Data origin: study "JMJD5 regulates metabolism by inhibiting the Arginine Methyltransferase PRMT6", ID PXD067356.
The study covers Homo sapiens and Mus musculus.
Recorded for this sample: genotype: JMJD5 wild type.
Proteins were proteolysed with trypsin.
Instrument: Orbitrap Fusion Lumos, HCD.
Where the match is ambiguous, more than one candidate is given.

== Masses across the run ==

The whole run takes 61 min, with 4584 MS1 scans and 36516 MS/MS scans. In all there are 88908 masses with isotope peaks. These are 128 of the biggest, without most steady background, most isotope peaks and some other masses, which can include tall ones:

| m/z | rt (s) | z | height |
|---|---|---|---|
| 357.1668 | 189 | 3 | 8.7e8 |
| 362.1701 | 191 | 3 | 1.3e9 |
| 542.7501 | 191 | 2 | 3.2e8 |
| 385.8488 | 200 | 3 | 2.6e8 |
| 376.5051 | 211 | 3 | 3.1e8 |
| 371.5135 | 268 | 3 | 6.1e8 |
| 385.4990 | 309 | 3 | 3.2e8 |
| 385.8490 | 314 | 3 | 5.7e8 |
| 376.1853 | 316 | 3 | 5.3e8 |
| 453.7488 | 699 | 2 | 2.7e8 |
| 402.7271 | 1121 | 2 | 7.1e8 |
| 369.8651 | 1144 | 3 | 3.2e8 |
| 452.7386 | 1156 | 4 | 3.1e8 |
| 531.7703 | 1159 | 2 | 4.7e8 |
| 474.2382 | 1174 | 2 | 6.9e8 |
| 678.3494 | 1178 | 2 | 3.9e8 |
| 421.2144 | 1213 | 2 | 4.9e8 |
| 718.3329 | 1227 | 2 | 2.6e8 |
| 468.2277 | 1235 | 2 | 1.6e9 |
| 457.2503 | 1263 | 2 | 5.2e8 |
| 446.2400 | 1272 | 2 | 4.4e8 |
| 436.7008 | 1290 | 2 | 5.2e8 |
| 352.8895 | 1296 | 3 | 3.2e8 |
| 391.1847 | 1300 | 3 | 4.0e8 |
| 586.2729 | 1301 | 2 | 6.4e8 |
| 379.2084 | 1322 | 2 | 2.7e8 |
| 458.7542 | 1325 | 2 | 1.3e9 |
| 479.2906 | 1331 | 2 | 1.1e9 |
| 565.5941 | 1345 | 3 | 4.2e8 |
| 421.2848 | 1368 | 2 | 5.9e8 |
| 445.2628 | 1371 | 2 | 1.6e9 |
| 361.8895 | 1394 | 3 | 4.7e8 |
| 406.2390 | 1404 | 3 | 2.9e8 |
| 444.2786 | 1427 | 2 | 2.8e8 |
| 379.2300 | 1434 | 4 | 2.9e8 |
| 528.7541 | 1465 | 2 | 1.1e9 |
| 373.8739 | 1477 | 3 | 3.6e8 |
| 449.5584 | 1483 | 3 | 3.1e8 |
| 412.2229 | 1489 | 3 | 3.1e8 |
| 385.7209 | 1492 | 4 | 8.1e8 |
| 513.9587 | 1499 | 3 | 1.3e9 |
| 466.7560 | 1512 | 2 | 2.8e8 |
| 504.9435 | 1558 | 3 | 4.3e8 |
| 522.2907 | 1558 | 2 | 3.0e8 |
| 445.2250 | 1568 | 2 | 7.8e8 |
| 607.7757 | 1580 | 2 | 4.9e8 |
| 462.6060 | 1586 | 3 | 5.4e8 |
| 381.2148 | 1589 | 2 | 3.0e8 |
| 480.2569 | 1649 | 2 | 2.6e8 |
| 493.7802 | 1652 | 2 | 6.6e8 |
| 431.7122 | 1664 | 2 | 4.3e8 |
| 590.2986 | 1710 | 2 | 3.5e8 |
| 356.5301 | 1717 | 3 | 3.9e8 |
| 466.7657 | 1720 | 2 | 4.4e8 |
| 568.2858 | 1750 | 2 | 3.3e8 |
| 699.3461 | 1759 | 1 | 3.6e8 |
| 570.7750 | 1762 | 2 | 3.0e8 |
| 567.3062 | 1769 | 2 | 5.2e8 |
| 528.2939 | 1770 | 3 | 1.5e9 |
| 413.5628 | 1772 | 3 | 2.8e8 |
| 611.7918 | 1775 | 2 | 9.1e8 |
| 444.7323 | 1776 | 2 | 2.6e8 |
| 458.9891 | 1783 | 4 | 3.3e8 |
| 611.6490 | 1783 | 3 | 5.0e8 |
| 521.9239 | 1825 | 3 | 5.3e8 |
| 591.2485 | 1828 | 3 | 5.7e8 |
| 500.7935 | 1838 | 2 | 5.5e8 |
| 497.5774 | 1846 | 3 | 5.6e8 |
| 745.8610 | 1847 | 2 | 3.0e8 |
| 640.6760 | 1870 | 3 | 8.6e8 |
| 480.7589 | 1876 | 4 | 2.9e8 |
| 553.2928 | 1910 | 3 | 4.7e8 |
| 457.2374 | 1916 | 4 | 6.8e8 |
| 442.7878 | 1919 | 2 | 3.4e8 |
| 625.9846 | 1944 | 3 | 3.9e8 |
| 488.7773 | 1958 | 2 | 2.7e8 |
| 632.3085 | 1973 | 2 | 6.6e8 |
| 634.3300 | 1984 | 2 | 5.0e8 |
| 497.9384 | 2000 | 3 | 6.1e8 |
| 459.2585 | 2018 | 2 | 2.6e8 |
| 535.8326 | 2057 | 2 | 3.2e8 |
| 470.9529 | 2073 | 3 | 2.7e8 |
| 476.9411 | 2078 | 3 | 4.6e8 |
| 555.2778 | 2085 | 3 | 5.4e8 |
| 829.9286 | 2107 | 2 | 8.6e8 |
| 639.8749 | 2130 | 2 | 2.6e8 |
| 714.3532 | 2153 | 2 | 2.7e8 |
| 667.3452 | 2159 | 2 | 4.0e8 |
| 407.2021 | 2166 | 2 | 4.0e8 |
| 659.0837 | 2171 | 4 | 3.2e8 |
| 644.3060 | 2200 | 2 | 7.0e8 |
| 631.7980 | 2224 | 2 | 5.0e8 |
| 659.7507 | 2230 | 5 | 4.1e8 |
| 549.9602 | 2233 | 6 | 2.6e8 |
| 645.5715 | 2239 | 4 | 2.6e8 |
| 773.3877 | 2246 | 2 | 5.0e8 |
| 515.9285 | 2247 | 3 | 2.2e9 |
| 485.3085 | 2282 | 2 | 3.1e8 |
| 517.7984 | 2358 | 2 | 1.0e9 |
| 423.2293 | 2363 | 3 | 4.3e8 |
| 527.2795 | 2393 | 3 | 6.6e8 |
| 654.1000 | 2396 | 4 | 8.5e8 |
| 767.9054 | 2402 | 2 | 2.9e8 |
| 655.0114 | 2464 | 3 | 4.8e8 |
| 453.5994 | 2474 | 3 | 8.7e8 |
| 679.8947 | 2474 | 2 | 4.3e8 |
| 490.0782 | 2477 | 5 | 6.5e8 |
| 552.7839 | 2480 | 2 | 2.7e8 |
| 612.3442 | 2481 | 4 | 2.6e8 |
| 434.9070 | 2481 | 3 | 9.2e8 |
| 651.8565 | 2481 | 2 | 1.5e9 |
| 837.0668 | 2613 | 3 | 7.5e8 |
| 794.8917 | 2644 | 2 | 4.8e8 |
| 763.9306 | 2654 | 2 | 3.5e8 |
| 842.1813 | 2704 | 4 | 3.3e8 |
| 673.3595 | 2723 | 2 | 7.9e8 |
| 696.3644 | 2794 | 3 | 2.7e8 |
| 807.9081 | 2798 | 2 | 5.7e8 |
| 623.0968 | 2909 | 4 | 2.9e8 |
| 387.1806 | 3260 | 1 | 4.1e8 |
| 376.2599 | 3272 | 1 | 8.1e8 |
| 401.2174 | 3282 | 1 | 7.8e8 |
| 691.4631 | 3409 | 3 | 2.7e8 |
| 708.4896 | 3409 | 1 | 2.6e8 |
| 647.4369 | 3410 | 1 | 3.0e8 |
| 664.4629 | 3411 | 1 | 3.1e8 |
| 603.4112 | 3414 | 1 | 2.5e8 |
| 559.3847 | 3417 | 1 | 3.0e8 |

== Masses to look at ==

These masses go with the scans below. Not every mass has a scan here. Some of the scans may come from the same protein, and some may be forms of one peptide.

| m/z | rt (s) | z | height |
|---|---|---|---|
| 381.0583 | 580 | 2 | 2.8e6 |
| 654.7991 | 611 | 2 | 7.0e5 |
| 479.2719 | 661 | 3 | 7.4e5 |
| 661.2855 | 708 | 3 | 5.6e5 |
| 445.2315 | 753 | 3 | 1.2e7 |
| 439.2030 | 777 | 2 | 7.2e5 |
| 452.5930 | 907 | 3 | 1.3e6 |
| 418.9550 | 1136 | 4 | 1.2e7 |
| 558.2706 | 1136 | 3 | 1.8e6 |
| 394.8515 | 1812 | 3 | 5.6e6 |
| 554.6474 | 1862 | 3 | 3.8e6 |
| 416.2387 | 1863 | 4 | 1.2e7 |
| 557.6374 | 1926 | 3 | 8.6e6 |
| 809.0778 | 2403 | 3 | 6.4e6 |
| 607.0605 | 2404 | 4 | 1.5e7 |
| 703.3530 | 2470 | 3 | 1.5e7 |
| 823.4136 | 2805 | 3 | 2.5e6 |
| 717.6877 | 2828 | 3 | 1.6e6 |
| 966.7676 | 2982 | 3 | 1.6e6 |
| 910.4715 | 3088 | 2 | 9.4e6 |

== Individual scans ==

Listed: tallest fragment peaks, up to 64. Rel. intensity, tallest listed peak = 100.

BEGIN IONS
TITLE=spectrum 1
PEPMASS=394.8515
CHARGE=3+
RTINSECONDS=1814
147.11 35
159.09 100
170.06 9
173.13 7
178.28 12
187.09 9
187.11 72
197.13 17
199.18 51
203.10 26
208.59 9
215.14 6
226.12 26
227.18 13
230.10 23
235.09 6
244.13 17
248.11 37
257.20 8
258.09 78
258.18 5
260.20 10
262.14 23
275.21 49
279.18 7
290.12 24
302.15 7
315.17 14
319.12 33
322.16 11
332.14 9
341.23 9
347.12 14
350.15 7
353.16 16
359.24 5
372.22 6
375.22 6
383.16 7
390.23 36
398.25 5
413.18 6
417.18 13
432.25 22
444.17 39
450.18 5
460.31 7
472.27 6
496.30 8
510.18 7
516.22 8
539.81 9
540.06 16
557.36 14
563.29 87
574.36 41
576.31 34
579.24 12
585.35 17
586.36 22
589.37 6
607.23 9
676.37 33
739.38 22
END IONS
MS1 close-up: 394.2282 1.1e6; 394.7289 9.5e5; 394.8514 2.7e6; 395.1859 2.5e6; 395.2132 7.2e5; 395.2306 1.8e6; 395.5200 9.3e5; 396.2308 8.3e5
Assigned peaks: 147.11 is y1; 159.09 is immonium W; 187.11 is y3-NH3²⁺; 230.10 is a2; 257.20 is y2-H2O; 258.09 is b2; 258.18 is y2-NH3; 275.21 is y2; 372.22 is y3-H2O; 390.23 is y3; 444.17 is b3; 510.18 is internal C(+57.02)WY; 576.31 is y4; 579.24 is a4; 607.23 is b4; 739.38 is y5
Best match: PC(+57.02)WYWDKK - almost certain
From: Cyclin-K (CCNK, O75909)

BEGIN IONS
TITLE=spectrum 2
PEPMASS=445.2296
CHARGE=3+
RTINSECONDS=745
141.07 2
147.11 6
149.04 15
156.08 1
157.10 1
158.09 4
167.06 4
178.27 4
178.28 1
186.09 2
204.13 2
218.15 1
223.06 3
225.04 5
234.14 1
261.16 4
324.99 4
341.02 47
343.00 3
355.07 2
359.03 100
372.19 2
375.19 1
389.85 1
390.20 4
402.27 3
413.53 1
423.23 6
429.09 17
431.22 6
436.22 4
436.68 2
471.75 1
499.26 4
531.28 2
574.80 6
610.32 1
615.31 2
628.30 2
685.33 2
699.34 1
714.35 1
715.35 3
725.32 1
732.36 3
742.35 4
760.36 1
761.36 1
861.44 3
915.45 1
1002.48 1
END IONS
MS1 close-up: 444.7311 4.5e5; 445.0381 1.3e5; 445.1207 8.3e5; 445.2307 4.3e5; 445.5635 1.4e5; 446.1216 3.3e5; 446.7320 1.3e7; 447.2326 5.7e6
Assigned peaks: 147.11 is y1; 158.09 is a2; 186.09 is b2; 234.14 is y2; 375.19 is y4-NH3; 431.22 is y8²⁺; 531.28 is y10²⁺; 574.80 is y11²⁺; 610.32 is y12²⁺; 861.44 is y8
Best match: NASSIPRSESASK - highly likely
From: Adenomatous polyposis coli protein (APC, P25054)

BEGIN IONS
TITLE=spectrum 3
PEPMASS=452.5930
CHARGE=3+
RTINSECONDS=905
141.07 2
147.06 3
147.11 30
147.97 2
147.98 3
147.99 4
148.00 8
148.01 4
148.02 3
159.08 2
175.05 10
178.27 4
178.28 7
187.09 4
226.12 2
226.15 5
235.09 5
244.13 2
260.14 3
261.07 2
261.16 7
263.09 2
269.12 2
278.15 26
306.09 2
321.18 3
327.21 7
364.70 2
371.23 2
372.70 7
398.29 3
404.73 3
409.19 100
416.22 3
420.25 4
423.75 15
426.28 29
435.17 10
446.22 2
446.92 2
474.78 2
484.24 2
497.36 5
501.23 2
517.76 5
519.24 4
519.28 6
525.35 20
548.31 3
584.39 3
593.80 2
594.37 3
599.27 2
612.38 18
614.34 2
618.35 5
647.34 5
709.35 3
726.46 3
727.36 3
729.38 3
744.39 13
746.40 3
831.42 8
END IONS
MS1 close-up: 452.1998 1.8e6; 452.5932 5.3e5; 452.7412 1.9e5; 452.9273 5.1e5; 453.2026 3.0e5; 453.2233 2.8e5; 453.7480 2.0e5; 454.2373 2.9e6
Assigned peaks: 147.11 is y1; 187.09 is y3-NH3²⁺; 244.13 is y2-NH3; 261.16 is y2; 327.21 is b3; 372.70 is y6²⁺; 398.29 is a4; 416.22 is y7²⁺; 426.28 is b4; 474.78 is b9-H2O²⁺; 484.24 is internal PKEE; 497.36 is a5; 501.23 is y4-H2O; 519.24 is y4; 525.35 is b5; 548.31 is b10²⁺; 584.39 is a6; 594.37 is b6-H2O; 612.38 is b6; 647.34 is y5; 727.36 is y6-NH3; 744.39 is y6; 831.42 is y7
Best match: RAVVVSPKEENK - almost certain
From: Cyclin-K (CCNK, O75909)

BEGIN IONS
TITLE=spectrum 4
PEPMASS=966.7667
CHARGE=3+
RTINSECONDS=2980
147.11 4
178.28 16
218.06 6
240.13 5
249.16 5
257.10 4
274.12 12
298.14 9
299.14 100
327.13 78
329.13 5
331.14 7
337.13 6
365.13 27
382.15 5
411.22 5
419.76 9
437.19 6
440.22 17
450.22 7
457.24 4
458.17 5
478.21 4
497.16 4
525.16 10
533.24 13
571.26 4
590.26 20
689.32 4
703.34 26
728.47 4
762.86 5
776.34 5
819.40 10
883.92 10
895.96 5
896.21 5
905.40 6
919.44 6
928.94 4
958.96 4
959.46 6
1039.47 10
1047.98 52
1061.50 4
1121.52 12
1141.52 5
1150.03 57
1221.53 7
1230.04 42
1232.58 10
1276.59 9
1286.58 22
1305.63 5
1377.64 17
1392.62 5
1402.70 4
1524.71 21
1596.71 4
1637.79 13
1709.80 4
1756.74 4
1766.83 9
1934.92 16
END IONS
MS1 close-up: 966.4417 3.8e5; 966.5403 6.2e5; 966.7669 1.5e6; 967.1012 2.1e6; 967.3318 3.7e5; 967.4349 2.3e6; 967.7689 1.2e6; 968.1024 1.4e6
Assigned peaks: 147.11 is y1; 218.06 is internal C(+57.02)G; 274.12 is internal LC(+57.02); 298.14 is internal PAE; 299.14 is a2; 327.13 is b2; 329.13 is internal C(+57.02)PA; 331.14 is internal LC(+57.02)G; 365.13 is internal C(+57.02)GF; 411.22 is internal PAEL; 437.19 is internal YLC(+57.02); 440.22 is b3; 458.17 is internal C(+57.02)PAE; 478.21 is internal LC(+57.02)GF; 525.16 is internal C(+57.02)GFC(+57.02); 533.24 is y4; 590.26 is y5; 689.32 is y12²⁺; 703.34 is y6; 762.86 is y13²⁺; 819.40 is y14²⁺; 883.92 is y15²⁺; 905.40 is y8; 919.44 is y16²⁺; 958.96 is y17-H2O²⁺; 959.46 is y17-NH3²⁺; 1039.47 is y18-NH3²⁺; 1047.98 is y18²⁺; 1061.50 is y9; 1121.52 is y19²⁺; 1141.52 is y20-NH3²⁺; 1150.03 is y20²⁺; 1221.53 is y21-NH3²⁺; 1230.04 is y21²⁺; 1276.59 is y11; 1286.58 is y22²⁺; 1377.64 is y12; 1524.71 is y13; 1637.79 is y14; 1766.83 is y15; 1934.92 is y17
Best match: YYLC(+57.02)GFC(+57.02)PAELFTNTRSDLGPC(+57.02)EK - almost certain
From: Luc7-like protein 3 (LUC7L3, O95232)

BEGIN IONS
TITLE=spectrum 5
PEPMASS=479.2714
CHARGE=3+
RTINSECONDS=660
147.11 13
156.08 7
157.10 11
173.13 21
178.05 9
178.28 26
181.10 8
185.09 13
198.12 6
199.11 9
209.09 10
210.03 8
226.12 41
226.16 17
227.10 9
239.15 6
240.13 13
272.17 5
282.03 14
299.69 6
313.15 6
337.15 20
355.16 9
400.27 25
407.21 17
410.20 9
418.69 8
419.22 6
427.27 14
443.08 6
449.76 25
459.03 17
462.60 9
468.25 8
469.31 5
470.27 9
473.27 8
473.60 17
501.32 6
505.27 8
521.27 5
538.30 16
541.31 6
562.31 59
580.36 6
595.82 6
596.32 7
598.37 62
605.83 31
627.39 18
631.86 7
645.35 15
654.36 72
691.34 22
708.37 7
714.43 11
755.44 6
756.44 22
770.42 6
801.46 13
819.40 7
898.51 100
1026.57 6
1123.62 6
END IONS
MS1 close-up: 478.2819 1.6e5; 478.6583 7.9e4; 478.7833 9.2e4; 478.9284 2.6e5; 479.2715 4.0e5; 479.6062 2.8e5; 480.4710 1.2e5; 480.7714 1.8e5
Assigned peaks: 147.11 is y1; 157.10 is b3²⁺; 185.09 is internal PS; 198.12 is internal PQ-CO; 226.12 is internal PQ; 226.16 is b2; 313.15 is internal SPQ; 410.20 is internal PSPQ; 449.76 is y8²⁺; 473.27 is prec-H2O³⁺; 473.60 is prec-NH3³⁺; 505.27 is y9-NH3²⁺; 521.27 is b5-NH3; 538.30 is b5; 562.31 is y10²⁺; 595.82 is b11²⁺; 596.32 is b11²⁺+i; 605.83 is y11²⁺; 627.39 is y5; 645.35 is b12²⁺; 654.36 is y12²⁺; 714.43 is y6; 801.46 is y7; 898.51 is y8; 1026.57 is y9; 1123.62 is y10
Best match: KPSPQPSSPRQVK - almost certain
From: Cyclin-K (CCNK, O75909)

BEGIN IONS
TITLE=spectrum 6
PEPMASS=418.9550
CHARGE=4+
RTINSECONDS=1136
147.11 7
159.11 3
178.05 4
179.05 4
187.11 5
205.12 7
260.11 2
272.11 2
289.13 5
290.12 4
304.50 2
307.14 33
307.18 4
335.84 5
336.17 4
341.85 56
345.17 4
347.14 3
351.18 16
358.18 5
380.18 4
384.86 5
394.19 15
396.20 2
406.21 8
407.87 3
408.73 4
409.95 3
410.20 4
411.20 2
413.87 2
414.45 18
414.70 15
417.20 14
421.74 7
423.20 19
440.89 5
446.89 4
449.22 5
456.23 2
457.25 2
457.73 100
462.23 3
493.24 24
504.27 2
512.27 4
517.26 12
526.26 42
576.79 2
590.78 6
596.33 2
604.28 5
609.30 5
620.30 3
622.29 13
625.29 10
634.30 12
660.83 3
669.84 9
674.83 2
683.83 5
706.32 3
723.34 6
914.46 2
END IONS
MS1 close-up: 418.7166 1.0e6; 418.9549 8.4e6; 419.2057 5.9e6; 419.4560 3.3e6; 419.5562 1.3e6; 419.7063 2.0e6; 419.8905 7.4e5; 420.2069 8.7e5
Assigned peaks: 147.11 is y1; 159.11 is internal SV-CO; 187.11 is internal SV; 260.11 is internal VC(+57.02); 289.13 is y2-H2O; 290.12 is y2-NH3; 307.14 is y2; 307.18 is b5²⁺; 347.14 is internal SVC(+57.02); 351.18 is b8³⁺; 358.18 is b3; 380.18 is y6²⁺; 394.19 is b9³⁺; 406.21 is y3; 414.45 is prec-H2O⁴⁺; 414.70 is prec-NH3⁴⁺; 423.20 is b10³⁺; 449.22 is b7-NH3²⁺; 457.25 is b4; 457.73 is b7²⁺; 493.24 is y4; 517.26 is b8-H2O²⁺; 526.26 is b8²⁺; 590.78 is b9²⁺; 596.33 is b5-NH3; 604.28 is y5-H2O; 622.29 is y5; 625.29 is b10-H2O²⁺; 634.30 is b10²⁺; 674.83 is b11-H2O²⁺; 683.83 is b11²⁺; 914.46 is b7
Best match: RSNVRWDHESVC(+57.02)K - almost certain
From: Luc7-like protein 3 (LUC7L3, O95232)

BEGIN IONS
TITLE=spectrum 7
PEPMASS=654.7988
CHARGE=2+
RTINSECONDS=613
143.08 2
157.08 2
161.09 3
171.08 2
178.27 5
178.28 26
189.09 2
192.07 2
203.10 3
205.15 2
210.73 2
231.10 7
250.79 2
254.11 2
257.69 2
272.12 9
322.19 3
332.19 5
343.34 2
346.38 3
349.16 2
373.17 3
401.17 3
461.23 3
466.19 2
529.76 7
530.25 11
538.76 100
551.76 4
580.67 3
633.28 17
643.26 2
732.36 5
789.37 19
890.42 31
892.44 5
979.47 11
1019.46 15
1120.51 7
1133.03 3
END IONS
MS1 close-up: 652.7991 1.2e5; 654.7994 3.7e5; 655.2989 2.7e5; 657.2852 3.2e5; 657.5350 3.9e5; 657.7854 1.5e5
Assigned peaks: 161.09 is a2; 171.08 is b2-H2O; 189.09 is b2; 272.12 is b3-H2O; 332.19 is y3; 401.17 is b4-H2O; 461.23 is y4; 551.76 is y11-H2O²⁺; 633.28 is y6; 732.36 is y7; 789.37 is y8; 890.42 is y9; 1019.46 is y10; 1120.51 is y11
Best match: STTETGVGDEGQK - almost certain
From: Mediator of RNA polymerase II transcription subunit 12-like protein (MED12L, Q86YW9)

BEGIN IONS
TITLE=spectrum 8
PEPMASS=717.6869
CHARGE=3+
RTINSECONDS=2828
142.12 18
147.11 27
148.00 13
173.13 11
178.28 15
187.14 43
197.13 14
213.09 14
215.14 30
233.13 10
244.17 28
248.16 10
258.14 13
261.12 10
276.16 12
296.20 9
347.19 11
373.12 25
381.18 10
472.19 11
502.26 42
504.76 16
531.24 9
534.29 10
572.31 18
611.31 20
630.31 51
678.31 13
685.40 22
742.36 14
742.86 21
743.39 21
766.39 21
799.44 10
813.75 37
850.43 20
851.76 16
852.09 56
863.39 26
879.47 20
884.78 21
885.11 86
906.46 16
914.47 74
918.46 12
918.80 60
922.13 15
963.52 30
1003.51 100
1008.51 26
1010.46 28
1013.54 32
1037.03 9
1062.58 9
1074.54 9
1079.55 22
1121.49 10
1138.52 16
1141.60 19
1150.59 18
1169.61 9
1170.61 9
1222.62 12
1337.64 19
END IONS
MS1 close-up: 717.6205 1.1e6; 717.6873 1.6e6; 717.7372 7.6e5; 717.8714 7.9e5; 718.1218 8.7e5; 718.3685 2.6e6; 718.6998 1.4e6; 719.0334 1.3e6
Assigned peaks: 147.11 is y1; 244.17 is y2; 531.24 is y5; 572.31 is b5; 678.31 is y6; 685.40 is b6; 799.44 is b7; 863.39 is y8; 914.47 is b8; 1010.46 is y9; 1013.54 is b9; 1121.49 is y10-NH3; 1138.52 is y10; 1141.60 is b10
Best match: (+43.01)-TARSLLNDVQFGQFGDDPK - about even
From: Cyclin-K (CCNK, O75909), if the peptide is right

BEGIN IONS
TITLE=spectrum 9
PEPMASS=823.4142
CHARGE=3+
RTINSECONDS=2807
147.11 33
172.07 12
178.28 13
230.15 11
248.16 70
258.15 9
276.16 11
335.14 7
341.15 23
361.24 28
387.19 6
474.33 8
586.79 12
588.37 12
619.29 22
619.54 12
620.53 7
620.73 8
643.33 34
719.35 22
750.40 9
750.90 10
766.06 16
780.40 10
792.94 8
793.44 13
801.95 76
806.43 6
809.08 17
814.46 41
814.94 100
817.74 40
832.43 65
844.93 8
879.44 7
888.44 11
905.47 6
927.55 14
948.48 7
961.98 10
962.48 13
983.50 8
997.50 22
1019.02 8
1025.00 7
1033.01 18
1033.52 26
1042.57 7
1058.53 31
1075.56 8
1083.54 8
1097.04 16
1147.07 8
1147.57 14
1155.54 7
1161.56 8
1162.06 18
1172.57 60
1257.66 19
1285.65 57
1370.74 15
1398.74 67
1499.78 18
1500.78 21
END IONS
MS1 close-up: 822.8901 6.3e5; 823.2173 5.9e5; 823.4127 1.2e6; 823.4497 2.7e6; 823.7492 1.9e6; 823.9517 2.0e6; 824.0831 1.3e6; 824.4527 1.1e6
Assigned peaks: no ion series assigned
Best match: no peptide assigned

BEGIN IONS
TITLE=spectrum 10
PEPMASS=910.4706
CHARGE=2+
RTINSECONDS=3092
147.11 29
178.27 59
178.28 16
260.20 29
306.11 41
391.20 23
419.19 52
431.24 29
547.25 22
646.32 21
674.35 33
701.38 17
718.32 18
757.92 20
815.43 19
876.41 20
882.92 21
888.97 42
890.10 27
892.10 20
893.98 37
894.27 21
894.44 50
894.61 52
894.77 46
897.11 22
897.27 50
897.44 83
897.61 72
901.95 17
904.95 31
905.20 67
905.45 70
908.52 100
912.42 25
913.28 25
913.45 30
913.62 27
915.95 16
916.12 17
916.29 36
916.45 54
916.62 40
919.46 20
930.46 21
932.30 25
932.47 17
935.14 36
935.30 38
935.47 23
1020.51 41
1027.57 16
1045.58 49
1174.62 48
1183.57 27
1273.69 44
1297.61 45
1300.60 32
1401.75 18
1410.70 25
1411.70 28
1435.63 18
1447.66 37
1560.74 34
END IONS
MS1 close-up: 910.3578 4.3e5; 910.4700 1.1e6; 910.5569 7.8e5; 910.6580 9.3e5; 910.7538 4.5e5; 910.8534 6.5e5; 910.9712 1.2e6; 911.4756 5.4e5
Assigned peaks: 147.11 is y1; 260.20 is y2; 306.11 is b2; 391.20 is a3; 419.19 is b3; 547.25 is b4; 646.32 is b5; 701.38 is y11²⁺; 757.92 is y12²⁺; 815.43 is y13²⁺; 901.95 is prec-NH3²⁺; 908.52 is y7; 912.42 is b7; 1045.58 is y8; 1174.62 is y9; 1273.69 is y10; 1300.60 is b10; 1401.75 is y11; 1447.66 is b11; 1560.74 is b12
Best match: (+43.01)-FDLQVEHPYQFLLK - more likely than not
From: Cyclin-K (CCNK, O75909), if the peptide is right

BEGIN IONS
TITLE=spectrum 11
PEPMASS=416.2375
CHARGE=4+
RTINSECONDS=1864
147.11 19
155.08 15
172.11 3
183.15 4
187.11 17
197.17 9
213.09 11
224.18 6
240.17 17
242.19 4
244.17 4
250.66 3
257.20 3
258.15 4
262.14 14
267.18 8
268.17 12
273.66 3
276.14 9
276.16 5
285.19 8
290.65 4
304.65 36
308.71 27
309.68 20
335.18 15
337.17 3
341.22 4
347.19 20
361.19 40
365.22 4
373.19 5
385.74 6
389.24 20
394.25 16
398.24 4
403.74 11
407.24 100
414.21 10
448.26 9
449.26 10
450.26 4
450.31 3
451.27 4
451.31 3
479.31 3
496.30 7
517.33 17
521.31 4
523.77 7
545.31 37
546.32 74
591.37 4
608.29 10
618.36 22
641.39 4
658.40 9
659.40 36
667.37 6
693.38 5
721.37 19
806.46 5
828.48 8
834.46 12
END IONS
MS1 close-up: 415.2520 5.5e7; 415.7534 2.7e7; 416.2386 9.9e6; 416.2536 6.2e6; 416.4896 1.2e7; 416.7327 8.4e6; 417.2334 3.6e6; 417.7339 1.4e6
Assigned peaks: 147.11 is y1; 250.66 is y4-NH3²⁺; 258.15 is y2-H2O; 276.14 is b5²⁺; 276.16 is y2; 304.65 is b6²⁺; 308.71 is y5²⁺; 361.19 is b7²⁺; 389.24 is y3; 414.21 is b4; 517.33 is y4; 523.77 is b10²⁺; 608.29 is b6; 693.38 is a7; 721.37 is b7; 806.46 is a8; 828.48 is y7; 834.46 is b8
Best match: ARADHGLIPDVKLEK - almost certain
From: Bifunctional peptidase and arginyl-hydroxylase JMJD5 (KDM8, Q8N371)

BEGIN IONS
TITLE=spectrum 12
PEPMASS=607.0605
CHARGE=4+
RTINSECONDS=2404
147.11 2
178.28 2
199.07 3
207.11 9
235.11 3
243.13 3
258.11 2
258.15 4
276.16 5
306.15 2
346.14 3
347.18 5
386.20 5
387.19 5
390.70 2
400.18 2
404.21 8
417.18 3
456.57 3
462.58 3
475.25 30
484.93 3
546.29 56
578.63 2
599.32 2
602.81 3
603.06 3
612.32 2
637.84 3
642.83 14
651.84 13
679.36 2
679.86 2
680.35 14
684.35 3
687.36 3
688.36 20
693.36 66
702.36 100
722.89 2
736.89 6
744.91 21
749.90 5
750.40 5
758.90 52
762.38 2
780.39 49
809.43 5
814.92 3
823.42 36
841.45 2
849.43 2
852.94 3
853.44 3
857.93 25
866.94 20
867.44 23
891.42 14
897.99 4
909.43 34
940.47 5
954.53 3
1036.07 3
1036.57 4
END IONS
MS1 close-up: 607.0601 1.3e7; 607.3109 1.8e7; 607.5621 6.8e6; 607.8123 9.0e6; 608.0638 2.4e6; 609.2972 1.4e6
Assigned peaks: 147.11 is y1; 207.11 is internal SF-CO; 235.11 is internal SF; 243.13 is internal EL; 258.11 is internal QE; 258.15 is y2-H2O; 276.16 is y2; 306.15 is internal SFA; 347.18 is y6²⁺; 386.20 is y3-H2O; 387.19 is y3-NH3; 390.70 is y7²⁺; 400.18 is internal AAQE; 404.21 is y3; 475.25 is y4; 546.29 is y5; 599.32 is b10-H2O²⁺; 642.83 is b11-H2O²⁺; 651.84 is b11²⁺; 693.36 is y6; 702.36 is b12²⁺; 749.90 is b13-H2O²⁺; 750.40 is b13-H2O²⁺+i; 758.90 is b13²⁺; 762.38 is y7-H2O; 780.39 is y7; 823.42 is b14²⁺; 857.93 is b15-H2O²⁺; 866.94 is b15²⁺; 867.44 is b15²⁺+i; 891.42 is y8-H2O; 909.43 is y8; 940.47 is b16²⁺
Best match: EERELLRSTTSTIESFAAQEK - almost certain
From: Luc7-like protein 3 (LUC7L3, O95232)

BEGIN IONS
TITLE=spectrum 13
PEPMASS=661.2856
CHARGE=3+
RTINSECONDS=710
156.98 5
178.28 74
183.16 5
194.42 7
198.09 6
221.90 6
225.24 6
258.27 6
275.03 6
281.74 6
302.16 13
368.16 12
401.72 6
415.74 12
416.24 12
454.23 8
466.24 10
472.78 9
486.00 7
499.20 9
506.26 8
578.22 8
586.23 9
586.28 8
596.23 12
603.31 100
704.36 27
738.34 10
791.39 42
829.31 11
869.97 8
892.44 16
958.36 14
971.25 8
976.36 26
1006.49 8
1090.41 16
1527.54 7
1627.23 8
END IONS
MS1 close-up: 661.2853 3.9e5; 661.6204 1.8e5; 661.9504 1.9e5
Assigned peaks: 302.16 is y6²⁺; 368.16 is b3; 499.20 is b4; 506.26 is y5; 586.23 is b5; 586.28 is y6-NH3; 596.23 is b11²⁺; 603.31 is y6; 704.36 is y7; 791.39 is y8; 829.31 is b8-H2O; 892.44 is y9; 958.36 is b9-H2O; 976.36 is b9; 1006.49 is y10; 1090.41 is b10
Best match: TEHMSSSSENTSTPSSNAK - almost certain
From: Adenomatous polyposis coli protein (APC, P25054)

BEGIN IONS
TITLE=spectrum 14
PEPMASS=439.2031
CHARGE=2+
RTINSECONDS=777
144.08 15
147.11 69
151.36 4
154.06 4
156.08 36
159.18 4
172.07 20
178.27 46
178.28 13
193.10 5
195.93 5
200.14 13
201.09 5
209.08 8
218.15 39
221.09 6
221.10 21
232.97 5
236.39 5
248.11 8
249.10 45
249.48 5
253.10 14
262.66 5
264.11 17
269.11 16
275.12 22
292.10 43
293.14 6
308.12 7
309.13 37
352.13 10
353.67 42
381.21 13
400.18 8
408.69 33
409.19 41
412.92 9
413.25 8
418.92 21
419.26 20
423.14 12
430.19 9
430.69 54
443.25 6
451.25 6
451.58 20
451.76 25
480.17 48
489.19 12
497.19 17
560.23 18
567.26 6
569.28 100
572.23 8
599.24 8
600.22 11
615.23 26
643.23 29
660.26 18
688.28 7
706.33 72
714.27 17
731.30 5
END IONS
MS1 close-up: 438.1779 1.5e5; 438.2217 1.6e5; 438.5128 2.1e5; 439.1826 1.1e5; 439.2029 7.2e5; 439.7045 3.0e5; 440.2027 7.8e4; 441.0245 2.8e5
Assigned peaks: 144.08 is a1; 147.11 is y1; 172.07 is b1; 193.10 is internal GY-CO; 200.14 is y2-H2O; 218.15 is y2; 221.09 is internal GY; 249.10 is b4²⁺; 269.11 is internal HM; 292.10 is b2-NH3; 309.13 is b2; 352.13 is internal MGY; 353.67 is y6²⁺; 381.21 is y3; 423.14 is b3-NH3; 430.19 is prec-H2O²⁺; 430.69 is prec-NH3²⁺; 480.17 is b4-NH3; 489.19 is internal HMGY; 497.19 is b4; 569.28 is y5; 643.23 is b5-NH3; 660.26 is b5; 706.33 is y6; 714.27 is b6-NH3
Best match: (+43.01)-QHMGYAK - more likely than not
From: Luc7-like protein 3 (LUC7L3, O95232), if the peptide is right

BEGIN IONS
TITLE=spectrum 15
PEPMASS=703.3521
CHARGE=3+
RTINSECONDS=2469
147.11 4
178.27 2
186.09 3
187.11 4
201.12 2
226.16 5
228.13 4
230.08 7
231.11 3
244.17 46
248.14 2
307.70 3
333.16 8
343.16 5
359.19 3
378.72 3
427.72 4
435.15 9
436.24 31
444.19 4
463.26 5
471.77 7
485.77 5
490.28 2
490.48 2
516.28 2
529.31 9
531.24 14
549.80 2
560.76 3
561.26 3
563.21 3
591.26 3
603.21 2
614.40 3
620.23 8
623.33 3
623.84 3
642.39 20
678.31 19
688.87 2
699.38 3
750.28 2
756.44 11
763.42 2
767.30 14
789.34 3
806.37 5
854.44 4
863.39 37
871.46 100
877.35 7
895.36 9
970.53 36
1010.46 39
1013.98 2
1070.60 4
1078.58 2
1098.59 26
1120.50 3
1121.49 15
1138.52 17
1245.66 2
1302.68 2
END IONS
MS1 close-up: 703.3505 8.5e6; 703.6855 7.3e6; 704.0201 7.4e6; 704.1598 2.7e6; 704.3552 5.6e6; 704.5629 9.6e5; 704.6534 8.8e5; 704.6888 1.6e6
Assigned peaks: 147.11 is y1; 186.09 is internal GQ; 201.12 is internal SL; 226.16 is y2-H2O; 228.13 is internal LN; 230.08 is internal ND; 244.17 is y2; 333.16 is internal QFG; 343.16 is internal LND; 359.19 is y3; 378.72 is b7²⁺; 427.72 is b8-NH3²⁺; 435.15 is internal FGDD; 436.24 is b8²⁺; 485.77 is b9²⁺; 529.31 is b5; 531.24 is y5; 549.80 is b10²⁺; 560.76 is y10-H2O²⁺; 561.26 is y10-H2O²⁺+i; 614.40 is a6; 623.33 is b11²⁺; 623.84 is b11²⁺+i; 642.39 is b6; 678.31 is y6; 756.44 is b7; 789.34 is y7-NH3; 806.37 is y7; 854.44 is b8-NH3; 863.39 is y8; 871.46 is b8; 970.53 is b9; 1010.46 is y9; 1070.60 is a10; 1098.59 is b10; 1120.50 is y10-H2O; 1121.49 is y10-NH3; 1138.52 is y10; 1245.66 is b11; 1302.68 is b12
Best match: TARSLLNDVQFGQFGDDPK - almost certain
From: Cyclin-K (CCNK, O75909)

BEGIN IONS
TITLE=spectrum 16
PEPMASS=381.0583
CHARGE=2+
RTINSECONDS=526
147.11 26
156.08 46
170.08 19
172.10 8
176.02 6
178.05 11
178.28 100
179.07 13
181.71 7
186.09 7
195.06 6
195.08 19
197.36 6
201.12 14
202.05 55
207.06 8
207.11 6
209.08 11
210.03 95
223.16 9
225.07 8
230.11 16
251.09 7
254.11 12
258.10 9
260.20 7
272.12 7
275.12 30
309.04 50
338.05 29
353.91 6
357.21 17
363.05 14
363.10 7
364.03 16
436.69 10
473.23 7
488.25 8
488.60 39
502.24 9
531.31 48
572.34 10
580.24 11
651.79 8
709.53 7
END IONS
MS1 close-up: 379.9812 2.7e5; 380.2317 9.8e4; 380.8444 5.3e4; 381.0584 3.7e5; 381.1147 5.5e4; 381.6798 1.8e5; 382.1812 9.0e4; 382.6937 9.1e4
Assigned peaks: no ion series assigned
Best match: no confident match

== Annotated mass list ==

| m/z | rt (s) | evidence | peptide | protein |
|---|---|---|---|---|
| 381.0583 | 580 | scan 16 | unknown | - |
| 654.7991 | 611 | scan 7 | STTETGVGDEGQK | MED12L |
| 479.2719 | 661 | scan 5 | KPSPQPSSPRQVK | CCNK |
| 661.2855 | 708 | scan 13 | TEHMSSSSENTSTPSSNAK | APC |
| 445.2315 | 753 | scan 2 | NASSIPRSESASK | APC |
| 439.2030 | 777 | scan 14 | (+43.01)-QHMGYAK (uncertain) | LUC7L3, if the peptide is right |
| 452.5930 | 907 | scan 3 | RAVVVSPKEENK | CCNK |
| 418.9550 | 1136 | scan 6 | RSNVRWDHESVC(+57.02)K | LUC7L3 |
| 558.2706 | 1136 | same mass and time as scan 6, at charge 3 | RSNVRWDHESVC(+57.02)K | LUC7L3 |
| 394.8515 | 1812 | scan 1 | PC(+57.02)WYWDKK | CCNK |
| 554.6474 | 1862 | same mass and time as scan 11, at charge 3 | ARADHGLIPDVKLEK | KDM8 |
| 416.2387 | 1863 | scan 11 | ARADHGLIPDVKLEK | KDM8 |
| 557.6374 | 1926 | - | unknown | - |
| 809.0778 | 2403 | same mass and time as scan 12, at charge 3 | EERELLRSTTSTIESFAAQEK | LUC7L3 |
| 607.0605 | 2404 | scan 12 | EERELLRSTTSTIESFAAQEK | LUC7L3 |
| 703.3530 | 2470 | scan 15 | TARSLLNDVQFGQFGDDPK | CCNK |
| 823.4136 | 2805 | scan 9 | unknown | - |
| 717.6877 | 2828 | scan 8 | (+43.01)-TARSLLNDVQFGQFGDDPK (uncertain) | CCNK, if the peptide is right |
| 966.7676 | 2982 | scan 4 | YYLC(+57.02)GFC(+57.02)PAELFTNTRSDLGPC(+57.02)EK | LUC7L3 |
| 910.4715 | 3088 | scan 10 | (+43.01)-FDLQVEHPYQFLLK (uncertain) | CCNK, if the peptide is right |

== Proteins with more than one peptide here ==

- Scans 1, 3, 5 and 15: 4 peptides of Cyclin-K (CCNK, O75909). These scans cover residues 22-29, 119-137 and 322-346 of its 580 residues. Scans 8 and 10 may belong here too.
- Scans 2 and 13: 2 peptides of Adenomatous polyposis coli protein (APC, P25054). These scans cover residues 1208-1226 and 2387-2399 of its 2843 residues.
- Scans 4, 6 and 12: 3 peptides of Luc7-like protein 3 (LUC7L3, O95232). These scans cover residues 24-60 and 167-187 of its 432 residues. Scan 14 may belong here too.